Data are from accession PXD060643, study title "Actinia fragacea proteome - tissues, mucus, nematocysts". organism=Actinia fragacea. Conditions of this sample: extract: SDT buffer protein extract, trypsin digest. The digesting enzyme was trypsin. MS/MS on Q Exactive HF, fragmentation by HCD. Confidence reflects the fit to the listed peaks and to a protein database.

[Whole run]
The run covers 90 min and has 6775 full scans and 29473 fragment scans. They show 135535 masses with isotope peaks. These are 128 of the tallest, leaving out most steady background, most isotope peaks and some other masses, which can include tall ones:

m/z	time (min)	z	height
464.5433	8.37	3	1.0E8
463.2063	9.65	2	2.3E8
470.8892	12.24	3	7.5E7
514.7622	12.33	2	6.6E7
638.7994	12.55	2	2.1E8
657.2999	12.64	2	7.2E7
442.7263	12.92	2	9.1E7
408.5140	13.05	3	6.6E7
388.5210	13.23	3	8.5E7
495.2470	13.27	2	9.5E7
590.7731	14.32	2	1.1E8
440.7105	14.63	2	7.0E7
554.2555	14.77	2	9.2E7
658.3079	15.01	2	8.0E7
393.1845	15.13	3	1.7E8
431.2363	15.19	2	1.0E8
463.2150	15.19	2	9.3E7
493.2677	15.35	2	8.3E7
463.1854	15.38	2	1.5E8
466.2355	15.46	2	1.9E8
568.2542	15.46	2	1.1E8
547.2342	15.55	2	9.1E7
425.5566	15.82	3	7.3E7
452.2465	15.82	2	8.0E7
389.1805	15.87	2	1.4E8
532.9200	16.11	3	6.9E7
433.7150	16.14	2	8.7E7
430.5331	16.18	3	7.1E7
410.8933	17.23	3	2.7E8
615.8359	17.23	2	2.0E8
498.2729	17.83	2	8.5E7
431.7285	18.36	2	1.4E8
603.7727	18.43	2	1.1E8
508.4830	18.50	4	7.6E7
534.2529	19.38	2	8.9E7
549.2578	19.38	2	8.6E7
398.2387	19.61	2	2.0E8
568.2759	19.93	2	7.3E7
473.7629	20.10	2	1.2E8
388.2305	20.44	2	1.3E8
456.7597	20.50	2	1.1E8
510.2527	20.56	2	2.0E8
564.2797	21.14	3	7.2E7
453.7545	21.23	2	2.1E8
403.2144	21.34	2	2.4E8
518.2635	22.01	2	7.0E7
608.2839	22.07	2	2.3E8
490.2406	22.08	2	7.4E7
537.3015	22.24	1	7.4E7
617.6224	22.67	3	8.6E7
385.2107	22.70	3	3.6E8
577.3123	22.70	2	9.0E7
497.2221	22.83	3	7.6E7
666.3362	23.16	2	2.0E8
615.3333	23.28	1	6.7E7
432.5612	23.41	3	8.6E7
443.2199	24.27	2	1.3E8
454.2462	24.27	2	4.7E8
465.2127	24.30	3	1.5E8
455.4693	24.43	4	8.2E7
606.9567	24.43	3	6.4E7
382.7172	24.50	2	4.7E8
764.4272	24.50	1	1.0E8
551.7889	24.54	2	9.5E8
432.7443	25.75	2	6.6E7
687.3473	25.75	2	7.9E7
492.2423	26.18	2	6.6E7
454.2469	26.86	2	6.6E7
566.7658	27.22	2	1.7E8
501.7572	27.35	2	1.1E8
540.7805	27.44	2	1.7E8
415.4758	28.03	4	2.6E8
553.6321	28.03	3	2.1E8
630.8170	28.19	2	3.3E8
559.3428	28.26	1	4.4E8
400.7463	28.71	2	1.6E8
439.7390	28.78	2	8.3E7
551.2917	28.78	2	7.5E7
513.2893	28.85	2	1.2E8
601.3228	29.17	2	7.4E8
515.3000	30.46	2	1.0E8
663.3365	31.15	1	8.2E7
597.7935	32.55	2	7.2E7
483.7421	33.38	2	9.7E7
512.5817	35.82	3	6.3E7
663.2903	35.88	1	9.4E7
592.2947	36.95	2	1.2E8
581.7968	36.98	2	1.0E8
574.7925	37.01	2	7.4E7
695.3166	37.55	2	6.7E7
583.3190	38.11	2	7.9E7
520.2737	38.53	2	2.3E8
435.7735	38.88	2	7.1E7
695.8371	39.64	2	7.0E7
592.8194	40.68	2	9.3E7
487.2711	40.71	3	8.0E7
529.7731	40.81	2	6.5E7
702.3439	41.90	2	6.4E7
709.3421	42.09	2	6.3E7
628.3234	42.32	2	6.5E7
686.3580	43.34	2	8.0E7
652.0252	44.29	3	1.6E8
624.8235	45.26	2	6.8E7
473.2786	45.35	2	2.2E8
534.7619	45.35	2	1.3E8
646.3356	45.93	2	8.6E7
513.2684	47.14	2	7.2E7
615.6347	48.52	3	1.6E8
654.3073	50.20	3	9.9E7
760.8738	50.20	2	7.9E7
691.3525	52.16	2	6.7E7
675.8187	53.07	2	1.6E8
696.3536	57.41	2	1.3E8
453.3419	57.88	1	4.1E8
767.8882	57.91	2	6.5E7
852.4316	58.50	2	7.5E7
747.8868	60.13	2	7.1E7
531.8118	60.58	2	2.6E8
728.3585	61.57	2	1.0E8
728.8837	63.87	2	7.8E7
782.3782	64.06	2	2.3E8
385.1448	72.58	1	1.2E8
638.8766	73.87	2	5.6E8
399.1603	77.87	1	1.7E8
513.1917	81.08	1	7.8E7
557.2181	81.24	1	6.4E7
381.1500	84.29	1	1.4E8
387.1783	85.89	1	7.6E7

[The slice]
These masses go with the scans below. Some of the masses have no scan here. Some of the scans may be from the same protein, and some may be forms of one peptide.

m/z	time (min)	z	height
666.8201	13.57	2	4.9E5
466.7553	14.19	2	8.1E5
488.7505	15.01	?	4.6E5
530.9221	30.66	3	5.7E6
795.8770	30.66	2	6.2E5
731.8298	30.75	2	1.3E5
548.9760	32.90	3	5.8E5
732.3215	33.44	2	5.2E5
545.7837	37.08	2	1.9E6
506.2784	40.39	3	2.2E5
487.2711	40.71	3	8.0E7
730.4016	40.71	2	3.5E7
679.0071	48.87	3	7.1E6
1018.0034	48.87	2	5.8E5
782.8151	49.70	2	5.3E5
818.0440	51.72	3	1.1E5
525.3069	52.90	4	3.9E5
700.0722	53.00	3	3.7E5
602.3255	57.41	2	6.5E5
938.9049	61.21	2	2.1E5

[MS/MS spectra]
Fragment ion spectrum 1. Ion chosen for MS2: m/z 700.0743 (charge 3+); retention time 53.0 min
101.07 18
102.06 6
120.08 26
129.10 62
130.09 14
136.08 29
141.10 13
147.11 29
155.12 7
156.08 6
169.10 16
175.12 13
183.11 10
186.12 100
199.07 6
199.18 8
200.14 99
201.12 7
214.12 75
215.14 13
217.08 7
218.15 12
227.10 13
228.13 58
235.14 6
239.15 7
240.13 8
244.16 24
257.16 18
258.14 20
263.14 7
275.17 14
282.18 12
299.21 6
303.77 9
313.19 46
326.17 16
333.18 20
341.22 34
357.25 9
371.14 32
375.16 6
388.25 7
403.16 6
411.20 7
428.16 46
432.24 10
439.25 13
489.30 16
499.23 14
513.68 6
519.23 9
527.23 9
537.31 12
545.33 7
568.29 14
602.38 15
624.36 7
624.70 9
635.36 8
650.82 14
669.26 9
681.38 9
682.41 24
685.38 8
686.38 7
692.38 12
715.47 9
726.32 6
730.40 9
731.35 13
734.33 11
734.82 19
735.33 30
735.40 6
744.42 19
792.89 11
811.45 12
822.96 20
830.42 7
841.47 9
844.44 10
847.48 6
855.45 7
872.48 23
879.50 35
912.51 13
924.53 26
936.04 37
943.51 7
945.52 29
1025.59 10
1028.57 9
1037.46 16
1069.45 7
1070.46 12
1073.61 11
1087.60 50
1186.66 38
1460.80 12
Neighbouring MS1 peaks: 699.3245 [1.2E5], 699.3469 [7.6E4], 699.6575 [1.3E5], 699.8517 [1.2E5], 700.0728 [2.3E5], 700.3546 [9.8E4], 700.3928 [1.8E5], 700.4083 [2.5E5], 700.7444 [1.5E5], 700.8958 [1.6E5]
Putative peptide: NLILK[Carbamidomethyl]SDALKDDIITLQK [strong]
Protein: Major antigen-like (LOC116302485, A0A6P8ILG1, Actinia tenebrosa)
Peak labels: 101.07 -> Q immonium, 129.10 -> y1-H2O, 130.09 -> y1-NH3, 147.11 -> y1, 200.14 -> a2, 228.13 -> b2, 257.16 -> y2-H2O, 258.14 -> y2-NH3, 275.17 -> y2, 341.22 -> b3, 388.25 -> y3, 489.30 -> y4, 537.31 -> y9(2+), 602.38 -> y5, 624.36 -> y16(3+), 624.70 -> y16(3+) iso1, 692.38 -> b12(2+), 715.47 -> y6, 730.40 -> y13(2+), 822.96 -> y14(2+), 841.47 -> b7, 879.50 -> y15(2+), 912.51 -> b8, 936.04 -> y16(2+), 945.52 -> y8, 1025.59 -> b9, 1073.61 -> y9

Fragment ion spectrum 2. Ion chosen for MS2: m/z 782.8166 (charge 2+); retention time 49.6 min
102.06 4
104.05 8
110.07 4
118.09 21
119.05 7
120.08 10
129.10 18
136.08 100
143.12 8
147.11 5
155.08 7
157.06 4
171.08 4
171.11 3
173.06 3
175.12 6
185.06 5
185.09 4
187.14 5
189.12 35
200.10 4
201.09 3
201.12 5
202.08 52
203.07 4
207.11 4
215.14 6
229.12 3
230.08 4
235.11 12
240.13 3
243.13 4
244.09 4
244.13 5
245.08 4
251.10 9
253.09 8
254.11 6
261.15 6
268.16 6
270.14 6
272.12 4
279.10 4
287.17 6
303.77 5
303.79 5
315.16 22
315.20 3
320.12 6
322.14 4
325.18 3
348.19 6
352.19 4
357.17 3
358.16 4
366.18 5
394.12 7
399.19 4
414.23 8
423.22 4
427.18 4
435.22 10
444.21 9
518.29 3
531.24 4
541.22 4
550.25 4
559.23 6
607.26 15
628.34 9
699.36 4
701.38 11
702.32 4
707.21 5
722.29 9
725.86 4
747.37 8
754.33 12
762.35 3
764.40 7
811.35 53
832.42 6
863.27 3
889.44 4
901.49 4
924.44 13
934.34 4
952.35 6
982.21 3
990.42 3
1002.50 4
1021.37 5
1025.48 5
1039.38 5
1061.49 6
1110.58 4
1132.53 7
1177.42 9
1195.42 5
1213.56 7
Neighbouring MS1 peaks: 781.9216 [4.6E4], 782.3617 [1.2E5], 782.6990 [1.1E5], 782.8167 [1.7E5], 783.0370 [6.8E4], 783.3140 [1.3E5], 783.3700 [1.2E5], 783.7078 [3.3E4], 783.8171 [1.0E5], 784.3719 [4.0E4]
Putative peptide: SNIEDYDDSSSYAV [very strong]
Protein: Major antigen-like (LOC116302485, A0A6P8ILG1, Actinia tenebrosa)
Peak labels: 102.06 -> E immonium, 118.09 -> y1, 136.08 -> Y immonium, 171.11 -> y2-H2O, 185.06 -> b2-NH3, 189.12 -> y2, 202.08 -> b2, 287.17 -> a3, 315.16 -> b3, 322.14 -> internal SYA, 352.19 -> y3, 357.17 -> internal NIE, 358.16 -> internal IED, 394.12 -> internal DYD, 427.18 -> b4-NH3, 444.21 -> b4, 541.22 -> b5-H2O, 559.23 -> b5, 722.29 -> b6, 934.34 -> b8-H2O, 952.35 -> b8, 1021.37 -> b9-H2O, 1039.38 -> b9, 1195.42 -> b11-H2O

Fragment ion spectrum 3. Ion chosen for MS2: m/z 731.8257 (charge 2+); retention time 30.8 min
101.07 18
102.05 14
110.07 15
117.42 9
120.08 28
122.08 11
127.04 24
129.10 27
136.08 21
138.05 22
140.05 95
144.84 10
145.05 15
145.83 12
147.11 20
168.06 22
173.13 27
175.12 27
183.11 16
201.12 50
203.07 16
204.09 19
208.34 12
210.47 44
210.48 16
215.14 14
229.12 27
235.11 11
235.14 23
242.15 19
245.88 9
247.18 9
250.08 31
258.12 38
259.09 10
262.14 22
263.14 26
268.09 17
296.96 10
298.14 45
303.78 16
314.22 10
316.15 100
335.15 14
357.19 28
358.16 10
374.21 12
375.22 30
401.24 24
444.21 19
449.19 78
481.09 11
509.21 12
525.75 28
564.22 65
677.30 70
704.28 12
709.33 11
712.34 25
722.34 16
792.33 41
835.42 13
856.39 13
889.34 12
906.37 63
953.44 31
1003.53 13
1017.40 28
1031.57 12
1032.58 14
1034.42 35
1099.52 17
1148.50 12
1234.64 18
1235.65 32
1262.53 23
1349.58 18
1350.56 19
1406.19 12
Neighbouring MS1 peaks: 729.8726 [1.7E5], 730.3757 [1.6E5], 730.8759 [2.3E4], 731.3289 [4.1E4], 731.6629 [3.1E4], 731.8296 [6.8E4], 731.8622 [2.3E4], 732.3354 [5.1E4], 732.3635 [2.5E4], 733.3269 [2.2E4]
Putative peptide: ISDLQNDLDNC[Carbamidomethyl]R [strong]
Protein: Major antigen-like (LOC116302485, A0A6P8ILG1, Actinia tenebrosa)
Peak labels: 101.07 -> Q immonium, 173.13 -> a2, 175.12 -> y1, 183.11 -> b2-H2O, 201.12 -> b2, 298.14 -> b3-H2O, 316.15 -> b3, 335.15 -> y2, 444.21 -> internal SDLQ, 449.19 -> y3, 509.21 -> y8-NH3(2+), 564.22 -> y4, 677.30 -> y5, 792.33 -> y6, 889.34 -> y7-NH3, 906.37 -> y7, 1017.40 -> y8-NH3, 1034.42 -> y8, 1262.53 -> y10, 1349.58 -> y11

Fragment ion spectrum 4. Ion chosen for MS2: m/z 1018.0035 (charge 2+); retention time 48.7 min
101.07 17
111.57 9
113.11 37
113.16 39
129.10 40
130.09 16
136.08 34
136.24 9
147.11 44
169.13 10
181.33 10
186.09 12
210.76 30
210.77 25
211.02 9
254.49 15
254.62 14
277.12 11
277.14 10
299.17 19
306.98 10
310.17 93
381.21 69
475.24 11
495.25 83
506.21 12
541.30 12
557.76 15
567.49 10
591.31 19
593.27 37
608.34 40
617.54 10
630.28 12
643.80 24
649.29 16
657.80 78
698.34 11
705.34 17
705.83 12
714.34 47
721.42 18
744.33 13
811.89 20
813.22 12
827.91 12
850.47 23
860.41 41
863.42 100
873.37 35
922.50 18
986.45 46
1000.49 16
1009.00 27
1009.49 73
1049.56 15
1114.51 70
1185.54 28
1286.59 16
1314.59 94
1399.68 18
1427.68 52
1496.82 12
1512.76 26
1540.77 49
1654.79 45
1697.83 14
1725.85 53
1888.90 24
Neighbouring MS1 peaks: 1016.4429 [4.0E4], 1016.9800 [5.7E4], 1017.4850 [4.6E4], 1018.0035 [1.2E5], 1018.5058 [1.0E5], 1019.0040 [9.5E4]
Putative peptide: SQERENELQAELLNAYK [very strong]
Protein: Major antigen-like (LOC116302485, A0A6P8ILG1, Actinia tenebrosa)
Peak labels: 101.07 -> Q immonium, 129.10 -> y1-H2O, 130.09 -> y1-NH3, 136.08 -> Y immonium, 147.11 -> y1, 186.09 -> internal NA, 299.17 -> internal LNA, 310.17 -> y2, 381.21 -> y3, 495.25 -> y4, 557.76 -> b9(2+), 591.31 -> y5-NH3, 593.27 -> b10(2+), 608.34 -> y5, 630.28 -> b5, 649.29 -> b11-NH3(2+), 657.80 -> b11(2+), 705.34 -> b12-H2O(2+), 705.83 -> b12-NH3(2+), 714.34 -> b12(2+), 721.42 -> y6, 744.33 -> b6, 827.91 -> b14(2+), 850.47 -> y7, 863.42 -> b15(2+), 873.37 -> b7, 986.45 -> b8, 1009.00 -> parent-H2O(2+), 1009.49 -> parent-NH3(2+), 1049.56 -> y9, 1114.51 -> b9, 1185.54 -> b10, 1286.59 -> a11, 1314.59 -> b11, 1399.68 -> a12, 1427.68 -> b12, 1512.76 -> a13, 1540.77 -> b13, 1654.79 -> b14, 1697.83 -> a15, 1725.85 -> b15, 1888.90 -> b16

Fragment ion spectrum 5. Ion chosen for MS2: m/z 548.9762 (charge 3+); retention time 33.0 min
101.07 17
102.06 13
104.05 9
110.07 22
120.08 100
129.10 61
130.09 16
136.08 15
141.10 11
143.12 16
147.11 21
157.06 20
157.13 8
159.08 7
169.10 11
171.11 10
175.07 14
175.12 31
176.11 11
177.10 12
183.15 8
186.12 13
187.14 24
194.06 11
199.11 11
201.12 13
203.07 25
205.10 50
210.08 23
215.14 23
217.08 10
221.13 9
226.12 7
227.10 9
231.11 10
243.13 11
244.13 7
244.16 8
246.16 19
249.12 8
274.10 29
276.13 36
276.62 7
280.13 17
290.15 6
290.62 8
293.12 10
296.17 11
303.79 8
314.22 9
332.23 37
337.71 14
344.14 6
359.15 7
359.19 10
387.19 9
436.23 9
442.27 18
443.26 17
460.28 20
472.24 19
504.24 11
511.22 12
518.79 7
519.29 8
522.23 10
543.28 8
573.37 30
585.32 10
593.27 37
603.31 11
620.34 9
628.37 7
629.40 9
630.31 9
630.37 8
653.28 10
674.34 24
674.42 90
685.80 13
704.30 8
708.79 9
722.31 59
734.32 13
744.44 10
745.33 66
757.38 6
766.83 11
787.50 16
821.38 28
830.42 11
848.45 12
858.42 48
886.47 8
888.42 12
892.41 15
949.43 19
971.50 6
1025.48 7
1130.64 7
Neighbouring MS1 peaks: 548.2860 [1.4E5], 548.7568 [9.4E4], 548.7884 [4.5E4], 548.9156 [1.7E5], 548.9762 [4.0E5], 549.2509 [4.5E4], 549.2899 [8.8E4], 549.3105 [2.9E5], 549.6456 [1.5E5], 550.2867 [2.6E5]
Putative peptide: SDALKDDIITLQK[Carbamidomethyl]K [strong]
Protein: Major antigen-like (LOC116302485, A0A6P8ILG1, Actinia tenebrosa)
Peak labels: 101.07 -> Q immonium, 129.10 -> y1-H2O, 130.09 -> y1-NH3, 147.11 -> y1, 175.07 -> a2, 203.07 -> b2, 274.10 -> b3, 314.22 -> y2-H2O, 332.23 -> y2, 337.71 -> y5(2+), 344.14 -> internal DDI, 359.15 -> internal KDD, 359.19 -> a4, 387.19 -> b4, 442.27 -> y3-H2O, 443.26 -> y3-NH3, 460.28 -> y3, 472.24 -> internal LKDD, 573.37 -> y4, 630.31 -> b6, 674.42 -> y5, 745.33 -> b7, 787.50 -> y6, 830.42 -> a8, 858.42 -> b8, 971.50 -> b9, 1130.64 -> y9

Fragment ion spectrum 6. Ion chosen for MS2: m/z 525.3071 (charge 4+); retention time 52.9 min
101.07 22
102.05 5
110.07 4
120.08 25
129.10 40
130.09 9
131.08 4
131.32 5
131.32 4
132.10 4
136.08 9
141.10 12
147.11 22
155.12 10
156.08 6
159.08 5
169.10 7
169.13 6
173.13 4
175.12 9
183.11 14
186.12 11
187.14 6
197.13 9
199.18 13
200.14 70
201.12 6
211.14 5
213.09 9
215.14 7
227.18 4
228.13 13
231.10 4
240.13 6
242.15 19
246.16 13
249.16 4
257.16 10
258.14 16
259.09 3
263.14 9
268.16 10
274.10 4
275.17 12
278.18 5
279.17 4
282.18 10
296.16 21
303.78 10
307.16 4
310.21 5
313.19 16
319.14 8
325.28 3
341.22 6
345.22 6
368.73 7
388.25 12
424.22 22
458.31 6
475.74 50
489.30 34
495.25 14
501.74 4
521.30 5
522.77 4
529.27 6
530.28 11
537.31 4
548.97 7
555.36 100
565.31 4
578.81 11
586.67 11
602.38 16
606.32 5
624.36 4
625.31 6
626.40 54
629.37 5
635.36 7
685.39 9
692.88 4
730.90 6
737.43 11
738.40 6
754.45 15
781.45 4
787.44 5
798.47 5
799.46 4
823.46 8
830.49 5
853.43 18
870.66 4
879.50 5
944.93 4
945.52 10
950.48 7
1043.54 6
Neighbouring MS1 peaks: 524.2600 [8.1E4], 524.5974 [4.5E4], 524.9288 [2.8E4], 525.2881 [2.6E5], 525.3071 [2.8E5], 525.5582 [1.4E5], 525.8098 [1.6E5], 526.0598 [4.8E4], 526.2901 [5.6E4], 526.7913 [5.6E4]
Same neutral mass as scan 1, at another charge and at about the same time. The peaks in common include scan 1's y2, y3, y4, y5, y8, y9(2+), y15(2+) and y16(3+).
Putative peptide: NLILK[Carbamidomethyl]SDALKDDIITLQK [moderate] or NLILKSD[Carbamidomethyl]ALKDDIITLQK [very weak]
Protein: Major antigen-like (LOC116302485, A0A6P8ILG1, Actinia tenebrosa), if the peptide is right
Peak labels, assuming the first: 101.07 -> Q immonium, 129.10 -> y1-H2O, 130.09 -> y1-NH3, 147.11 -> y1, 200.14 -> a2, 228.13 -> b2, 257.16 -> y2-H2O, 258.14 -> y2-NH3, 274.10 -> internal SDA, 275.17 -> y2, 341.22 -> b3, 388.25 -> y3, 489.30 -> y4, 537.31 -> y9(2+), 548.97 -> y14(3+), 586.67 -> y15(3+), 602.38 -> y5, 624.36 -> y16(3+), 629.37 -> y11(2+), 823.46 -> b7-H2O, 830.49 -> y7, 879.50 -> y15(2+), 945.52 -> y8

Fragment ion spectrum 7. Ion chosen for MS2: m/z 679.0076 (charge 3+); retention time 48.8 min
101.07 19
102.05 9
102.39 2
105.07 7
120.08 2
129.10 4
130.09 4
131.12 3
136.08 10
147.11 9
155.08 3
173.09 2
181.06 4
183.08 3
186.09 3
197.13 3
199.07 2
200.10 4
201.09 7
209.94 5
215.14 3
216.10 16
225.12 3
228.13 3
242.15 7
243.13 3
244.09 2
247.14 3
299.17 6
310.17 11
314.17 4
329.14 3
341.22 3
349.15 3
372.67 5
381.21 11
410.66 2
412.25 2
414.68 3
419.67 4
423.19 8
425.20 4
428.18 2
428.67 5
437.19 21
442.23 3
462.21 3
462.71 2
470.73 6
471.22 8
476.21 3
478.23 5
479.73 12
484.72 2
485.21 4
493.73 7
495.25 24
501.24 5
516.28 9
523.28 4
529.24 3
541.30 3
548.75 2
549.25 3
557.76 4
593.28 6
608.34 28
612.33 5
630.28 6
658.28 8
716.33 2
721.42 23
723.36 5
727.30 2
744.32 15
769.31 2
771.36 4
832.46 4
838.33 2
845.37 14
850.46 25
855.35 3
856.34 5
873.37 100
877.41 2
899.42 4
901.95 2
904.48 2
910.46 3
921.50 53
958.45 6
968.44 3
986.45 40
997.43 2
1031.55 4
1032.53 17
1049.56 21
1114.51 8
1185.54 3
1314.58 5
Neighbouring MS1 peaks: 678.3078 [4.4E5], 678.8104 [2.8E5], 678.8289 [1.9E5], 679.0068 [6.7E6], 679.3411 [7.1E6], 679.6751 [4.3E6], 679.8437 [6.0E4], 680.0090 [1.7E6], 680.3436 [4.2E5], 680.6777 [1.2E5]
The same neutral mass as scan 4, in a different charge state and at about the same time. Recurring here: that scan's y1, y2, y3, y4, y5, y6, y7 and y9.
Putative peptide: SQERENELQAELLNAYK [very strong]
Protein: Major antigen-like (LOC116302485, A0A6P8ILG1, Actinia tenebrosa)
Peak labels: 101.07 -> Q immonium, 102.05 -> E immonium, 129.10 -> y1-H2O, 130.09 -> y1-NH3, 136.08 -> Y immonium, 147.11 -> y1, 173.09 -> internal AE-CO, 183.08 -> internal AE-H2O, 186.09 -> internal NA, 199.07 -> b2-NH3, 200.10 -> internal QA, 201.09 -> internal AE, 215.14 -> internal EL-CO, 216.10 -> b2, 225.12 -> internal EL-H2O, 228.13 -> internal LN, 242.15 -> internal LQ, 243.13 -> internal EL, 244.09 -> internal EN, 299.17 -> internal LNA, 310.17 -> y2, 314.17 -> internal AEL, 329.14 -> internal QAE, 341.22 -> internal LLN, 349.15 -> internal NAY, 372.67 -> b6(2+), 381.21 -> y3, 412.25 -> internal LLNA, 428.18 -> b7-H2O(2+), 428.67 -> b7-NH3(2+), 437.19 -> b7(2+), 442.23 -> internal ELQA, 478.23 -> y4-NH3, 484.72 -> b8-H2O(2+), 485.21 -> b8-NH3(2+), 493.73 -> b8(2+), 495.25 -> y4, 501.24 -> b4, 516.28 -> y9-H2O(2+), 529.24 -> internal EREN, 548.75 -> b9-H2O(2+), 549.25 -> b9-NH3(2+), 557.76 -> b9(2+), 593.28 -> b10(2+), 608.34 -> y5, 630.28 -> b5, 716.33 -> a6, 721.42 -> y6, 727.30 -> b6-NH3, 744.32 -> b6, 832.46 -> y7-H2O, 845.37 -> a7, 850.46 -> y7, 855.35 -> b7-H2O, 856.34 -> b7-NH3, 873.37 -> b7, 901.95 -> y15-NH3(2+), 904.48 -> y8-NH3, 910.46 -> y15(2+), 921.50 -> y8, 958.45 -> a8, 968.44 -> b8-H2O, 986.45 -> b8, 1031.55 -> y9-H2O, 1032.53 -> y9-NH3, 1049.56 -> y9, 1114.51 -> b9, 1185.54 -> b10, 1314.58 -> b11

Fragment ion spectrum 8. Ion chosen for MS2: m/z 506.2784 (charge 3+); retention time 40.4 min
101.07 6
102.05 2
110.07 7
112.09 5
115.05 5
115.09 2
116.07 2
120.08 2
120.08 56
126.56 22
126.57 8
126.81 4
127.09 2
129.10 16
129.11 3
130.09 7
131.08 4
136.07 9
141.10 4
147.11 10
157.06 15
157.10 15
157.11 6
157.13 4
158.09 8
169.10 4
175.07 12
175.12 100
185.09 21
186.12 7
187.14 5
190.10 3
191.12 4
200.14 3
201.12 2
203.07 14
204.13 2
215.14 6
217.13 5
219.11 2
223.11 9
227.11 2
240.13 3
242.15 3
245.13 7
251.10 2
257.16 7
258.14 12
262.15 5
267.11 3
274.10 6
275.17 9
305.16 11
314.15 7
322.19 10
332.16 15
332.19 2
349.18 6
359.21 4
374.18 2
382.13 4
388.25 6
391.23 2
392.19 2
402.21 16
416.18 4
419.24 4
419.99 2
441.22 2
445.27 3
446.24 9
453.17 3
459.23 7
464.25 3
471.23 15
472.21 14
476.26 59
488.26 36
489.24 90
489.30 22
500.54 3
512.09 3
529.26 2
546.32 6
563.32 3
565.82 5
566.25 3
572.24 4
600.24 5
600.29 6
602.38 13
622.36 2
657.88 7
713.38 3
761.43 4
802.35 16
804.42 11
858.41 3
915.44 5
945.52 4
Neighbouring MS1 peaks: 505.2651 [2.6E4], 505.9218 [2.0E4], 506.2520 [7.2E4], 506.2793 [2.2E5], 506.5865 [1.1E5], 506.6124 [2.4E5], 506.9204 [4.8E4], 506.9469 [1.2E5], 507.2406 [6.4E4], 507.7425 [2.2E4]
Compared with scan 5, this peptide measures about 128.09 Da lighter. The peaks in common include that scan's b2, b3 and y1.
Putative peptide: SDALK[Carbamidomethyl]DDIITLQK [moderate]
Protein: Major antigen-like (LOC116302485, A0A6P8ILG1, Actinia tenebrosa), if the peptide is right
Peak labels: 101.07 -> Q immonium, 129.10 -> y1-H2O, 130.09 -> y1-NH3, 147.11 -> y1, 175.07 -> a2, 203.07 -> b2, 257.16 -> y2-H2O, 258.14 -> y2-NH3, 274.10 -> b3, 275.17 -> y2, 388.25 -> y3, 489.30 -> y4, 565.82 -> y9(2+), 602.38 -> y5, 622.36 -> y10(2+), 657.88 -> y11(2+), 802.35 -> b7, 915.44 -> b8, 945.52 -> y8

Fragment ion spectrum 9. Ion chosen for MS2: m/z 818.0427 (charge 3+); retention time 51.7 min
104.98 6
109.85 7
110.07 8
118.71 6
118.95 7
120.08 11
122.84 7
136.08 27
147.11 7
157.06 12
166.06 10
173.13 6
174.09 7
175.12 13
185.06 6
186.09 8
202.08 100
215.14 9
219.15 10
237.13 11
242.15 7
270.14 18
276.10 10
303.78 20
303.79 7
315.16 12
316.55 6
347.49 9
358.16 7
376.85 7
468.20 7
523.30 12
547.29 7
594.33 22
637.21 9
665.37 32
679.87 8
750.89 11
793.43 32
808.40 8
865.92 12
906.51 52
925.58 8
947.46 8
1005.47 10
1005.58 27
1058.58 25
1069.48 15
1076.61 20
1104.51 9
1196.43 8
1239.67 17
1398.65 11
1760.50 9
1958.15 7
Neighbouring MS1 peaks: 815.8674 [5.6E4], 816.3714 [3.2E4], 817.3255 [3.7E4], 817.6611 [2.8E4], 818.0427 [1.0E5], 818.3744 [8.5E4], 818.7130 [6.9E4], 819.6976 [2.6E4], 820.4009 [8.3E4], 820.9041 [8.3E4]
Relative to scan 2, the neutral mass is about 887.49 Da heavier. Shared peaks include scan 2's b2 and b3. Moved by the same mass: that scan's y1 to 1005.58 (y8 here), y2 to 1076.61 (y9 here), y3 to 1239.67 (y10 here).
Putative peptide: SNIEDYDDSSSYAVLQAAYK[Carbamidomethyl]R [moderate]
Protein: Major antigen-like (LOC116302485, A0A6P8ILG1, Actinia tenebrosa), if the peptide is right
Peak labels: 136.08 -> Y immonium, 174.09 -> a2, 175.12 -> y1, 185.06 -> b2-NH3, 202.08 -> b2, 242.15 -> internal LQ, 315.16 -> b3, 358.16 -> internal IED, 523.30 -> y3, 594.33 -> y4, 665.37 -> y5, 750.89 -> y13(2+), 793.43 -> y6, 808.40 -> y14(2+), 865.92 -> y15(2+), 906.51 -> y7, 1005.58 -> y8, 1069.48 -> y18(2+), 1076.61 -> y9, 1196.43 -> b11-NH3, 1239.67 -> y10

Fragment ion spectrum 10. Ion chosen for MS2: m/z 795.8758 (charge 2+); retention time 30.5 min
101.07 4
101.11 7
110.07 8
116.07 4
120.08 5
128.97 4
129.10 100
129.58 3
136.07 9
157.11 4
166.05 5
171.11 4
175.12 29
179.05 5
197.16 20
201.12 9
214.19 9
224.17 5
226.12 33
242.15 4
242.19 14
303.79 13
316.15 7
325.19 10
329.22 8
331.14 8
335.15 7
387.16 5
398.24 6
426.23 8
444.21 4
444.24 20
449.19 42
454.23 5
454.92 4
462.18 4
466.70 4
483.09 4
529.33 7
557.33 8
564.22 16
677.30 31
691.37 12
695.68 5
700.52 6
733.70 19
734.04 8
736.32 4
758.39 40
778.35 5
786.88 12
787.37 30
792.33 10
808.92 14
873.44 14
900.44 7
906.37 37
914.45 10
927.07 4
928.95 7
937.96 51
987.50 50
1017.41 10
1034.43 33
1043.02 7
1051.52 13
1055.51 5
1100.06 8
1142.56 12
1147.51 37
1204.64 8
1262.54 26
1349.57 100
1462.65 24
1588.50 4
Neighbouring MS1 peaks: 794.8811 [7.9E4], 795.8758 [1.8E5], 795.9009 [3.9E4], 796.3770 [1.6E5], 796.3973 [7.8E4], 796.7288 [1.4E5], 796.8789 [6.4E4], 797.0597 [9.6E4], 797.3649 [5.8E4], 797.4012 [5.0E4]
Against scan 3, this peptide measures about 128.10 Da heavier. Recurring here: that scan's y3, y4, y5, y6, y7, y8, y10 and y11. Shifted by that mass: scan 3's b2 to 329.22 (b3 here), b3 to 444.24 (b4 here).
Putative peptide: KISDLQNDLDNC[Carbamidomethyl]R [very strong]
Protein: Major antigen-like (LOC116302485, A0A6P8ILG1, Actinia tenebrosa)
Peak labels: 101.07 -> Q immonium, 101.11 -> a1, 157.11 -> y1-H2O, 175.12 -> y1, 201.12 -> internal IS, 214.19 -> a2, 224.17 -> b2-H2O, 242.15 -> internal LQ, 242.19 -> b2, 316.15 -> internal ISD, 329.22 -> b3, 335.15 -> y2, 426.23 -> b4-H2O, 444.24 -> b4, 449.19 -> y3, 529.33 -> a5, 557.33 -> b5, 564.22 -> y4, 677.30 -> y5, 792.33 -> y6, 906.37 -> y7, 914.45 -> b8, 1017.41 -> y8-NH3, 1034.43 -> y8, 1142.56 -> b10, 1147.51 -> y9, 1262.54 -> y10, 1349.57 -> y11, 1462.65 -> y12

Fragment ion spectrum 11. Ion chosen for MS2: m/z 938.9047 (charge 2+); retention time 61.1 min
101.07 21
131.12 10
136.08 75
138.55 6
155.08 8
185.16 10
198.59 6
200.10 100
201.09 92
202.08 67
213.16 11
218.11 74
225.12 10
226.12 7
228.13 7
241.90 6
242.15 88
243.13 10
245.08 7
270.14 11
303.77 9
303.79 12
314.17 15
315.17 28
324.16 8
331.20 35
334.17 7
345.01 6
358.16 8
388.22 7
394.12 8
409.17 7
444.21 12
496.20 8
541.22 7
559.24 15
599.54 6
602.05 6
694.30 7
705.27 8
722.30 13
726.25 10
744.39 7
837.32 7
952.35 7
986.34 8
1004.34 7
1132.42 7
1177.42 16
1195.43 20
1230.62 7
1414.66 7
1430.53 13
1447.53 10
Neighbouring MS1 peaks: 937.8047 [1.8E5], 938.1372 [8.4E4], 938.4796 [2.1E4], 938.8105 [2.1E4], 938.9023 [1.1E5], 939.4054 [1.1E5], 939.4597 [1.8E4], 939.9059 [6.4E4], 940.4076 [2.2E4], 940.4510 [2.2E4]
Relative to scan 2, the neutral mass is about 312.18 Da heavier. The peaks in common include scan 2's b2, b3, b4, b5, b6 and b8.
Putative peptide: SNIEDYDDSSSYAVLQA [very strong]
Protein: Major antigen-like (LOC116302485, A0A6P8ILG1, Actinia tenebrosa)
Peak labels: 101.07 -> Q immonium, 136.08 -> Y immonium, 185.16 -> internal VL-CO, 200.10 -> y2-H2O, 201.09 -> y2-NH3, 202.08 -> b2, 213.16 -> internal VL, 218.11 -> y2, 225.12 -> internal IE-H2O, 228.13 -> internal NI, 242.15 -> internal LQ, 243.13 -> internal IE, 245.08 -> internal ED, 314.17 -> y3-NH3, 315.17 -> b3, 331.20 -> y3, 334.17 -> internal YAV, 358.16 -> internal IED, 394.12 -> internal DYD, 409.17 -> internal SSYA, 444.21 -> b4, 541.22 -> b5-H2O, 559.24 -> b5, 694.30 -> a6, 705.27 -> b6-NH3, 722.30 -> b6, 837.32 -> b7, 952.35 -> b8, 1195.43 -> b11-H2O, 1430.53 -> b13-NH3, 1447.53 -> b13

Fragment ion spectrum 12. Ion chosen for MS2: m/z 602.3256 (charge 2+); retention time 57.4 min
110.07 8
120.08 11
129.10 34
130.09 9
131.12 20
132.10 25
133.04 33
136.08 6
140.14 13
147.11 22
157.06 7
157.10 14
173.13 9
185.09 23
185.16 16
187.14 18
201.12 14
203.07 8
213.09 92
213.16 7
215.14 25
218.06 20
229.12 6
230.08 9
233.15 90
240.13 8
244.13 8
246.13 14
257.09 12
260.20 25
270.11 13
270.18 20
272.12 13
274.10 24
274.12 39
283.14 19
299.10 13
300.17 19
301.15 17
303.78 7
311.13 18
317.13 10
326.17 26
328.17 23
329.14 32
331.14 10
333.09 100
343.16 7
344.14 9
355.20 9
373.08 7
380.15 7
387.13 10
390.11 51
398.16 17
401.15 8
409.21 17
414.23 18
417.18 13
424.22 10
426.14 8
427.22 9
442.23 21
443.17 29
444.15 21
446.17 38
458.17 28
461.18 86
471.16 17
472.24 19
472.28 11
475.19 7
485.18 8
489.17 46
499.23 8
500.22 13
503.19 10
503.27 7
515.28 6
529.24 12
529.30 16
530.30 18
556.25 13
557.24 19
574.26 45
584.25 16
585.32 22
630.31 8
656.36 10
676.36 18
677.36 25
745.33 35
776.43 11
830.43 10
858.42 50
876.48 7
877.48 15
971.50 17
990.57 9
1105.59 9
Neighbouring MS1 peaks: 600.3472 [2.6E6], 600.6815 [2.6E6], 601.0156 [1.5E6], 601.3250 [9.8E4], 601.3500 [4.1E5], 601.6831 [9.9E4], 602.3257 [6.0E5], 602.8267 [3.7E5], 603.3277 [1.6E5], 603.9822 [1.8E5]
Compared with scan 5, the neutral mass is about 441.27 Da lighter. The peaks in common include that scan's b2, b3, b6, b7, b8 and b9. Moved by the same mass: scan 5's y4 to 132.10 (y1 here), y5 to 233.15 (y2 here).
Putative peptide: SDALKDDIITL [strong]
Protein: Major antigen-like (LOC116302485, A0A6P8ILG1, Actinia tenebrosa)
Peak labels: 132.10 -> y1, 203.07 -> b2, 215.14 -> y2-H2O, 233.15 -> y2, 274.10 -> b3, 515.28 -> b5, 630.31 -> b6, 745.33 -> b7, 830.43 -> a8, 858.42 -> b8, 971.50 -> b9

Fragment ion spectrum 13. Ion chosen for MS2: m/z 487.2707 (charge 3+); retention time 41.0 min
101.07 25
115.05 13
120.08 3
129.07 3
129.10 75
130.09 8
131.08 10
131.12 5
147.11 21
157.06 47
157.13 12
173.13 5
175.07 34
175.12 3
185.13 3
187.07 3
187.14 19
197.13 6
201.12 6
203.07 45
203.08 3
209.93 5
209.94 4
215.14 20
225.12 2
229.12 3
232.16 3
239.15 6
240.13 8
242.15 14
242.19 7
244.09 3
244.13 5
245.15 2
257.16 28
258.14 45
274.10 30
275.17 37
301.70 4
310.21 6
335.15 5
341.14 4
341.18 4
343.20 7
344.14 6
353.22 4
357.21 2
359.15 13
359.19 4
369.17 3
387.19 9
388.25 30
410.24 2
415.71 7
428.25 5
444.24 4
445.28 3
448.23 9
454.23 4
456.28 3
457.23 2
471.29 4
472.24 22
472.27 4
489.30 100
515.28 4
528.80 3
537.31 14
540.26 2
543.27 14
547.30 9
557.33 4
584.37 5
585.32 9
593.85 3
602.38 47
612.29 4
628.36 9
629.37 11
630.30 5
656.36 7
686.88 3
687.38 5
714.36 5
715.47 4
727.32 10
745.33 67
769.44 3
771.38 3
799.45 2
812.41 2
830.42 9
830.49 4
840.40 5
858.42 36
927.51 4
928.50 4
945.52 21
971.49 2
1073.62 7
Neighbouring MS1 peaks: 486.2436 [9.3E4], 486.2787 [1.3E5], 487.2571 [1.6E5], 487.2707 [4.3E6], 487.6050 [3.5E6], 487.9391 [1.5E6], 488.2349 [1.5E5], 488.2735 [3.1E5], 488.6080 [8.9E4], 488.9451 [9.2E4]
Compared with scan 5, the neutral mass is about 185.12 Da lighter. Recurring here: that scan's b2, b3, b4, b6, b7, b8, b9 and y1. Moved by the same mass, divided by the ion's charge: scan 5's y3 to 275.17 (y2 here), y4 to 388.25 (y3 here), y5 to 489.30 (y4 here), y5(2+) to 245.15 (y4(2+) here), y6 to 602.38 (y5 here).
Putative peptide: SDALKDDIITLQK [very strong]
Protein: Major antigen-like (LOC116302485, A0A6P8ILG1, Actinia tenebrosa)
Peak labels: 101.07 -> Q immonium, 129.10 -> y1-H2O, 130.09 -> y1-NH3, 147.11 -> y1, 157.13 -> internal AL-CO, 175.07 -> a2, 185.13 -> internal AL, 187.07 -> internal DA, 187.14 -> internal IT-CO, 197.13 -> internal IT-H2O, 201.12 -> internal DI-CO, 203.07 -> b2, 215.14 -> internal IT, 229.12 -> internal DI, 242.15 -> internal LQ, 242.19 -> internal LK, 244.13 -> internal KD, 245.15 -> y4(2+), 257.16 -> y2-H2O, 258.14 -> b5(2+), 274.10 -> b3, 275.17 -> y2, 301.70 -> y5(2+), 343.20 -> internal TLQ, 344.14 -> internal DDI, 357.21 -> internal LKD, 359.15 -> internal KDD, 359.19 -> a4, 369.17 -> b4-H2O, 387.19 -> b4, 388.25 -> y3, 428.25 -> internal DALK, 456.28 -> internal ITLQ, 457.23 -> internal DDII, 471.29 -> y4-H2O, 472.24 -> internal LKDD, 472.27 -> y4-NH3, 489.30 -> y4, 515.28 -> b5, 528.80 -> y9-NH3(2+), 537.31 -> y9(2+), 584.37 -> y5-H2O, 593.85 -> y10(2+), 602.38 -> y5, 612.29 -> b6-H2O, 629.37 -> y11(2+), 630.30 -> b6, 686.88 -> y12(2+), 687.38 -> y12(2+) iso1, 715.47 -> y6, 727.32 -> b7-H2O, 745.33 -> b7, 830.42 -> a8, 830.49 -> y7, 840.40 -> b8-H2O, 858.42 -> b8, 927.51 -> y8-H2O, 928.50 -> y8-NH3, 945.52 -> y8, 971.49 -> b9, 1073.62 -> y9

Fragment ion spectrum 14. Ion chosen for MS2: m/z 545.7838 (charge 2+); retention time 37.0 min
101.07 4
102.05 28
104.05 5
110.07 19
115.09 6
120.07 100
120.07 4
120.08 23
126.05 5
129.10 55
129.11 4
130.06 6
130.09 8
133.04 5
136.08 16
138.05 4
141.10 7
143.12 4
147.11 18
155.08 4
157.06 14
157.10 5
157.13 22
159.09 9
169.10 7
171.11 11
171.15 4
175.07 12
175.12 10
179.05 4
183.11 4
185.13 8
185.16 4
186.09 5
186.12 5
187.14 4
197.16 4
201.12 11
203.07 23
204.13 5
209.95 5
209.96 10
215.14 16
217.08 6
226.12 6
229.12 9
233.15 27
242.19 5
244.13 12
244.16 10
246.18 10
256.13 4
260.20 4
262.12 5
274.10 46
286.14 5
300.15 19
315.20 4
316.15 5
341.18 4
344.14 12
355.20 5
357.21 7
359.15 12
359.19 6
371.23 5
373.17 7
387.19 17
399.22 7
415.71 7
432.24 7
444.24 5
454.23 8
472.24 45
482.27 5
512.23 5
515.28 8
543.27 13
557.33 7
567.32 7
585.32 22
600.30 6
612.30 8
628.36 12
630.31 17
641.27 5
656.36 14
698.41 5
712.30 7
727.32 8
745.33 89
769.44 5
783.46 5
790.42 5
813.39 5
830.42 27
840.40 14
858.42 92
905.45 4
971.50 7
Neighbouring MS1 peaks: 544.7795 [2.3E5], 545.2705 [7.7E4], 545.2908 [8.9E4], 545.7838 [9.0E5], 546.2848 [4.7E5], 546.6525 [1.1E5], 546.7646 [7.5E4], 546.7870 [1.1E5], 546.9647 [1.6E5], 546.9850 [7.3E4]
Against scan 12, this peptide measures about 113.08 Da lighter. Shared peaks include that scan's b2, b3, b5, b6, b7, b8 and b9. Shifted by that mass: that scan's y2 to 120.07 (y1 here).
Putative peptide: SDALKDDIIT [very strong]
Protein: Major antigen-like (LOC116302485, A0A6P8ILG1, Actinia tenebrosa)
Peak labels: 102.05 -> y1-H2O, 120.07 -> y1, 157.13 -> internal AL-CO, 175.07 -> a2, 185.13 -> internal AL, 201.12 -> internal DI-CO, 203.07 -> b2, 215.14 -> y2-H2O, 229.12 -> internal DI, 233.15 -> y2, 242.19 -> internal LK, 244.13 -> internal KD, 274.10 -> b3, 300.15 -> internal DAL, 344.14 -> internal DDI, 357.21 -> internal LKD, 359.15 -> internal KDD, 359.19 -> a4, 373.17 -> b7(2+), 387.19 -> b4, 472.24 -> internal LKDD, 515.28 -> b5, 612.30 -> b6-H2O, 630.31 -> b6, 727.32 -> b7-H2O, 745.33 -> b7, 830.42 -> a8, 840.40 -> b8-H2O, 858.42 -> b8, 971.50 -> b9

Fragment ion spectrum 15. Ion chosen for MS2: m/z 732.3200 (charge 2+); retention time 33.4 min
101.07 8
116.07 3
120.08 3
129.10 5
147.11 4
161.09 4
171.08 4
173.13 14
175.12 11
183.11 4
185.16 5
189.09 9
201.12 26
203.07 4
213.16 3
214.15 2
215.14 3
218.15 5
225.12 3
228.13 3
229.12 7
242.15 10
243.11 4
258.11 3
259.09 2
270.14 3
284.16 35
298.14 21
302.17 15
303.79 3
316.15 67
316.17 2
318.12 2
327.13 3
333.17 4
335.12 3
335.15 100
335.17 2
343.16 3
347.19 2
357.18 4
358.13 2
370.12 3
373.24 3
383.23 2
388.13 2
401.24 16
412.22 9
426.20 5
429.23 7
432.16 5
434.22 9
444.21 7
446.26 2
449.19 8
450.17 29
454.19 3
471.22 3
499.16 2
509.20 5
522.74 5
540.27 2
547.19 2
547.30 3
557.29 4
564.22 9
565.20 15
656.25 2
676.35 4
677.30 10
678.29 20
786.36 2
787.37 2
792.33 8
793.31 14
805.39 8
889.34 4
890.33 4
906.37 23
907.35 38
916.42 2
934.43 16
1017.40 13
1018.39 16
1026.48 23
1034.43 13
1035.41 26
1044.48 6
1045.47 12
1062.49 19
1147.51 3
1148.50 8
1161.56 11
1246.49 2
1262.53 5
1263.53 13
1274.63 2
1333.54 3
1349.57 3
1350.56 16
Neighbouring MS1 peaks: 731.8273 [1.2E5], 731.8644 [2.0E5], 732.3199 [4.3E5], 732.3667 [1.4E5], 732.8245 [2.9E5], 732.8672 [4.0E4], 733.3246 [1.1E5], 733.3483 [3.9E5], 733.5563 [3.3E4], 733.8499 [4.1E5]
Against scan 3, this peptide measures about 0.99 Da heavier. Shared peaks include that scan's b2, b3, y1 and y2. Shifted by that mass: scan 3's y3 to 450.17, y4 to 565.20, y5 to 678.29, y6 to 793.31, y7 to 907.35.
Putative peptide: ISDLQNDLDN[Deamidated]C[Carbamidomethyl]R [strong]
Protein: Major antigen-like (LOC116302485, A0A6P8ILG1, Actinia tenebrosa)
Peak labels: 101.07 -> Q immonium, 173.13 -> a2, 175.12 -> y1, 183.11 -> b2-H2O, 201.12 -> b2, 203.07 -> internal SD, 214.15 -> internal LQ-CO, 229.12 -> internal DL, 242.15 -> internal LQ, 243.11 -> internal QN, 298.14 -> b3-H2O, 316.15 -> b3, 318.12 -> y2-NH3, 335.15 -> y2, 343.16 -> internal NDL, 357.18 -> internal DLQ, 358.13 -> internal QND, 401.24 -> a4, 429.23 -> b4, 432.16 -> y3-H2O, 444.21 -> internal SDLQ, 450.17 -> y3, 471.22 -> internal DLQN, 509.20 -> y8-H2O(2+), 540.27 -> b5-NH3, 547.19 -> y4-H2O, 557.29 -> b5, 565.20 -> y4, 678.29 -> y5, 786.36 -> b7, 793.31 -> y6, 889.34 -> y7-H2O, 890.33 -> y7-NH3, 907.35 -> y7, 1017.40 -> y8-H2O, 1018.39 -> y8-NH3, 1035.41 -> y8, 1148.50 -> y9, 1246.49 -> y10-NH3, 1263.53 -> y10, 1350.56 -> y11

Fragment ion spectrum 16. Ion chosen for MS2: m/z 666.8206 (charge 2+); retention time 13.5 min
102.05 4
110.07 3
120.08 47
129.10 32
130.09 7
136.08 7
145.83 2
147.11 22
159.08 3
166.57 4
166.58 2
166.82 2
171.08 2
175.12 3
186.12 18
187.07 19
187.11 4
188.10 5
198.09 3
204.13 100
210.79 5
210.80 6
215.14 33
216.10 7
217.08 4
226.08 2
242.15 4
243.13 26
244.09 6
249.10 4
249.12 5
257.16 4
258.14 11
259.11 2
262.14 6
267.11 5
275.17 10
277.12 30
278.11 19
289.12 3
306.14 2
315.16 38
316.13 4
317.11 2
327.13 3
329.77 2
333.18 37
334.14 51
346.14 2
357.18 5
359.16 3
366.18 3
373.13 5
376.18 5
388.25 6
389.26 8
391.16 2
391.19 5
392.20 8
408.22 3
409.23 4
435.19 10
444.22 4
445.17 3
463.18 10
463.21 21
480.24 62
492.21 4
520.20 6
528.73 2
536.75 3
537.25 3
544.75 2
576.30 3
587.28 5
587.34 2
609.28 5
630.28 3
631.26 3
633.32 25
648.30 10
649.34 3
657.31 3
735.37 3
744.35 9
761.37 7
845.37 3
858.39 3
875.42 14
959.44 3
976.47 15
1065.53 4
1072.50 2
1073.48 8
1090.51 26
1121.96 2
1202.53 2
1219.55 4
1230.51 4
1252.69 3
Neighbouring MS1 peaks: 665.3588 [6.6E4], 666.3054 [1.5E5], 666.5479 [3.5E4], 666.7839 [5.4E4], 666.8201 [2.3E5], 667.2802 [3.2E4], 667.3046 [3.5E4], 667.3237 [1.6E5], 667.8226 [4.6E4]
Putative peptide: LENTNQGLSNDK [very strong]
Protein: Major antigen-like (LOC116302485, A0A6P8ILG1, Actinia tenebrosa)
Peak labels: 102.05 -> E immonium, 129.10 -> y1-H2O, 130.09 -> y1-NH3, 147.11 -> y1, 215.14 -> a2, 243.13 -> b2, 258.14 -> internal GLS, 262.14 -> y2, 315.16 -> internal LSN, 317.11 -> internal SND, 357.18 -> b3, 359.16 -> y3-NH3, 376.18 -> y3, 463.21 -> y4, 536.75 -> y10-H2O(2+), 537.25 -> y10-NH3(2+), 576.30 -> y5, 633.32 -> y6, 744.35 -> y7-NH3, 761.37 -> y7, 858.39 -> y8-NH3, 875.42 -> y8, 959.44 -> y9-NH3, 976.47 -> y9, 1072.50 -> y10-H2O, 1073.48 -> y10-NH3, 1090.51 -> y10, 1202.53 -> y11-NH3, 1219.55 -> y11

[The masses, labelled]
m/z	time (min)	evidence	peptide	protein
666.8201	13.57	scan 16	LENTNQGLSNDK	Major antigen-like (A0A6P8ILG1)
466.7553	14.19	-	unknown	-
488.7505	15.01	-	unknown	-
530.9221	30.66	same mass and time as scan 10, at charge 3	KISDLQNDLDNC[Carbamidomethyl]R	Major antigen-like (A0A6P8ILG1)
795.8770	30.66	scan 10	KISDLQNDLDNC[Carbamidomethyl]R	Major antigen-like (A0A6P8ILG1)
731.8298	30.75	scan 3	ISDLQNDLDNC[Carbamidomethyl]R	Major antigen-like (A0A6P8ILG1)
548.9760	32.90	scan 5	SDALKDDIITLQK[Carbamidomethyl]K	Major antigen-like (A0A6P8ILG1)
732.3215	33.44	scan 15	ISDLQNDLDN[Deamidated]C[Carbamidomethyl]R	Major antigen-like (A0A6P8ILG1)
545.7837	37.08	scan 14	SDALKDDIIT	Major antigen-like (A0A6P8ILG1)
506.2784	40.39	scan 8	SDALK[Carbamidomethyl]DDIITLQK (uncertain)	Major antigen-like (A0A6P8ILG1), if the peptide is right
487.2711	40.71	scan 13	SDALKDDIITLQK	Major antigen-like (A0A6P8ILG1)
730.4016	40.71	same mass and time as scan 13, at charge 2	SDALKDDIITLQK	Major antigen-like (A0A6P8ILG1)
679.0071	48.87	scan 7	SQERENELQAELLNAYK	Major antigen-like (A0A6P8ILG1)
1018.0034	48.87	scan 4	SQERENELQAELLNAYK	Major antigen-like (A0A6P8ILG1)
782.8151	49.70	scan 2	SNIEDYDDSSSYAV	Major antigen-like (A0A6P8ILG1)
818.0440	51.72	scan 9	SNIEDYDDSSSYAVLQAAYK[Carbamidomethyl]R (uncertain)	Major antigen-like (A0A6P8ILG1), if the peptide is right
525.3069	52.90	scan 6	NLILK[Carbamidomethyl]SDALKDDIITLQK (uncertain)	Major antigen-like (A0A6P8ILG1), if the peptide is right
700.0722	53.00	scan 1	NLILK[Carbamidomethyl]SDALKDDIITLQK	Major antigen-like (A0A6P8ILG1)
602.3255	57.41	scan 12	SDALKDDIITL	Major antigen-like (A0A6P8ILG1)
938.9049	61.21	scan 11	SNIEDYDDSSSYAVLQA	Major antigen-like (A0A6P8ILG1)

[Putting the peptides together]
- Scans 1, 2, 3, 4, 5, 7, 10, 11, 12, 13, 14, 15 and 16: 11 peptides of Major antigen-like (LOC116302485, A0A6P8ILG1, Actinia tenebrosa). These scans cover residues 2464-2475, 2488-2500, 2530-2546, 2551-2567 and 2592-2610 of its 2835 residues. Scans 6, 8 and 9 may belong here too.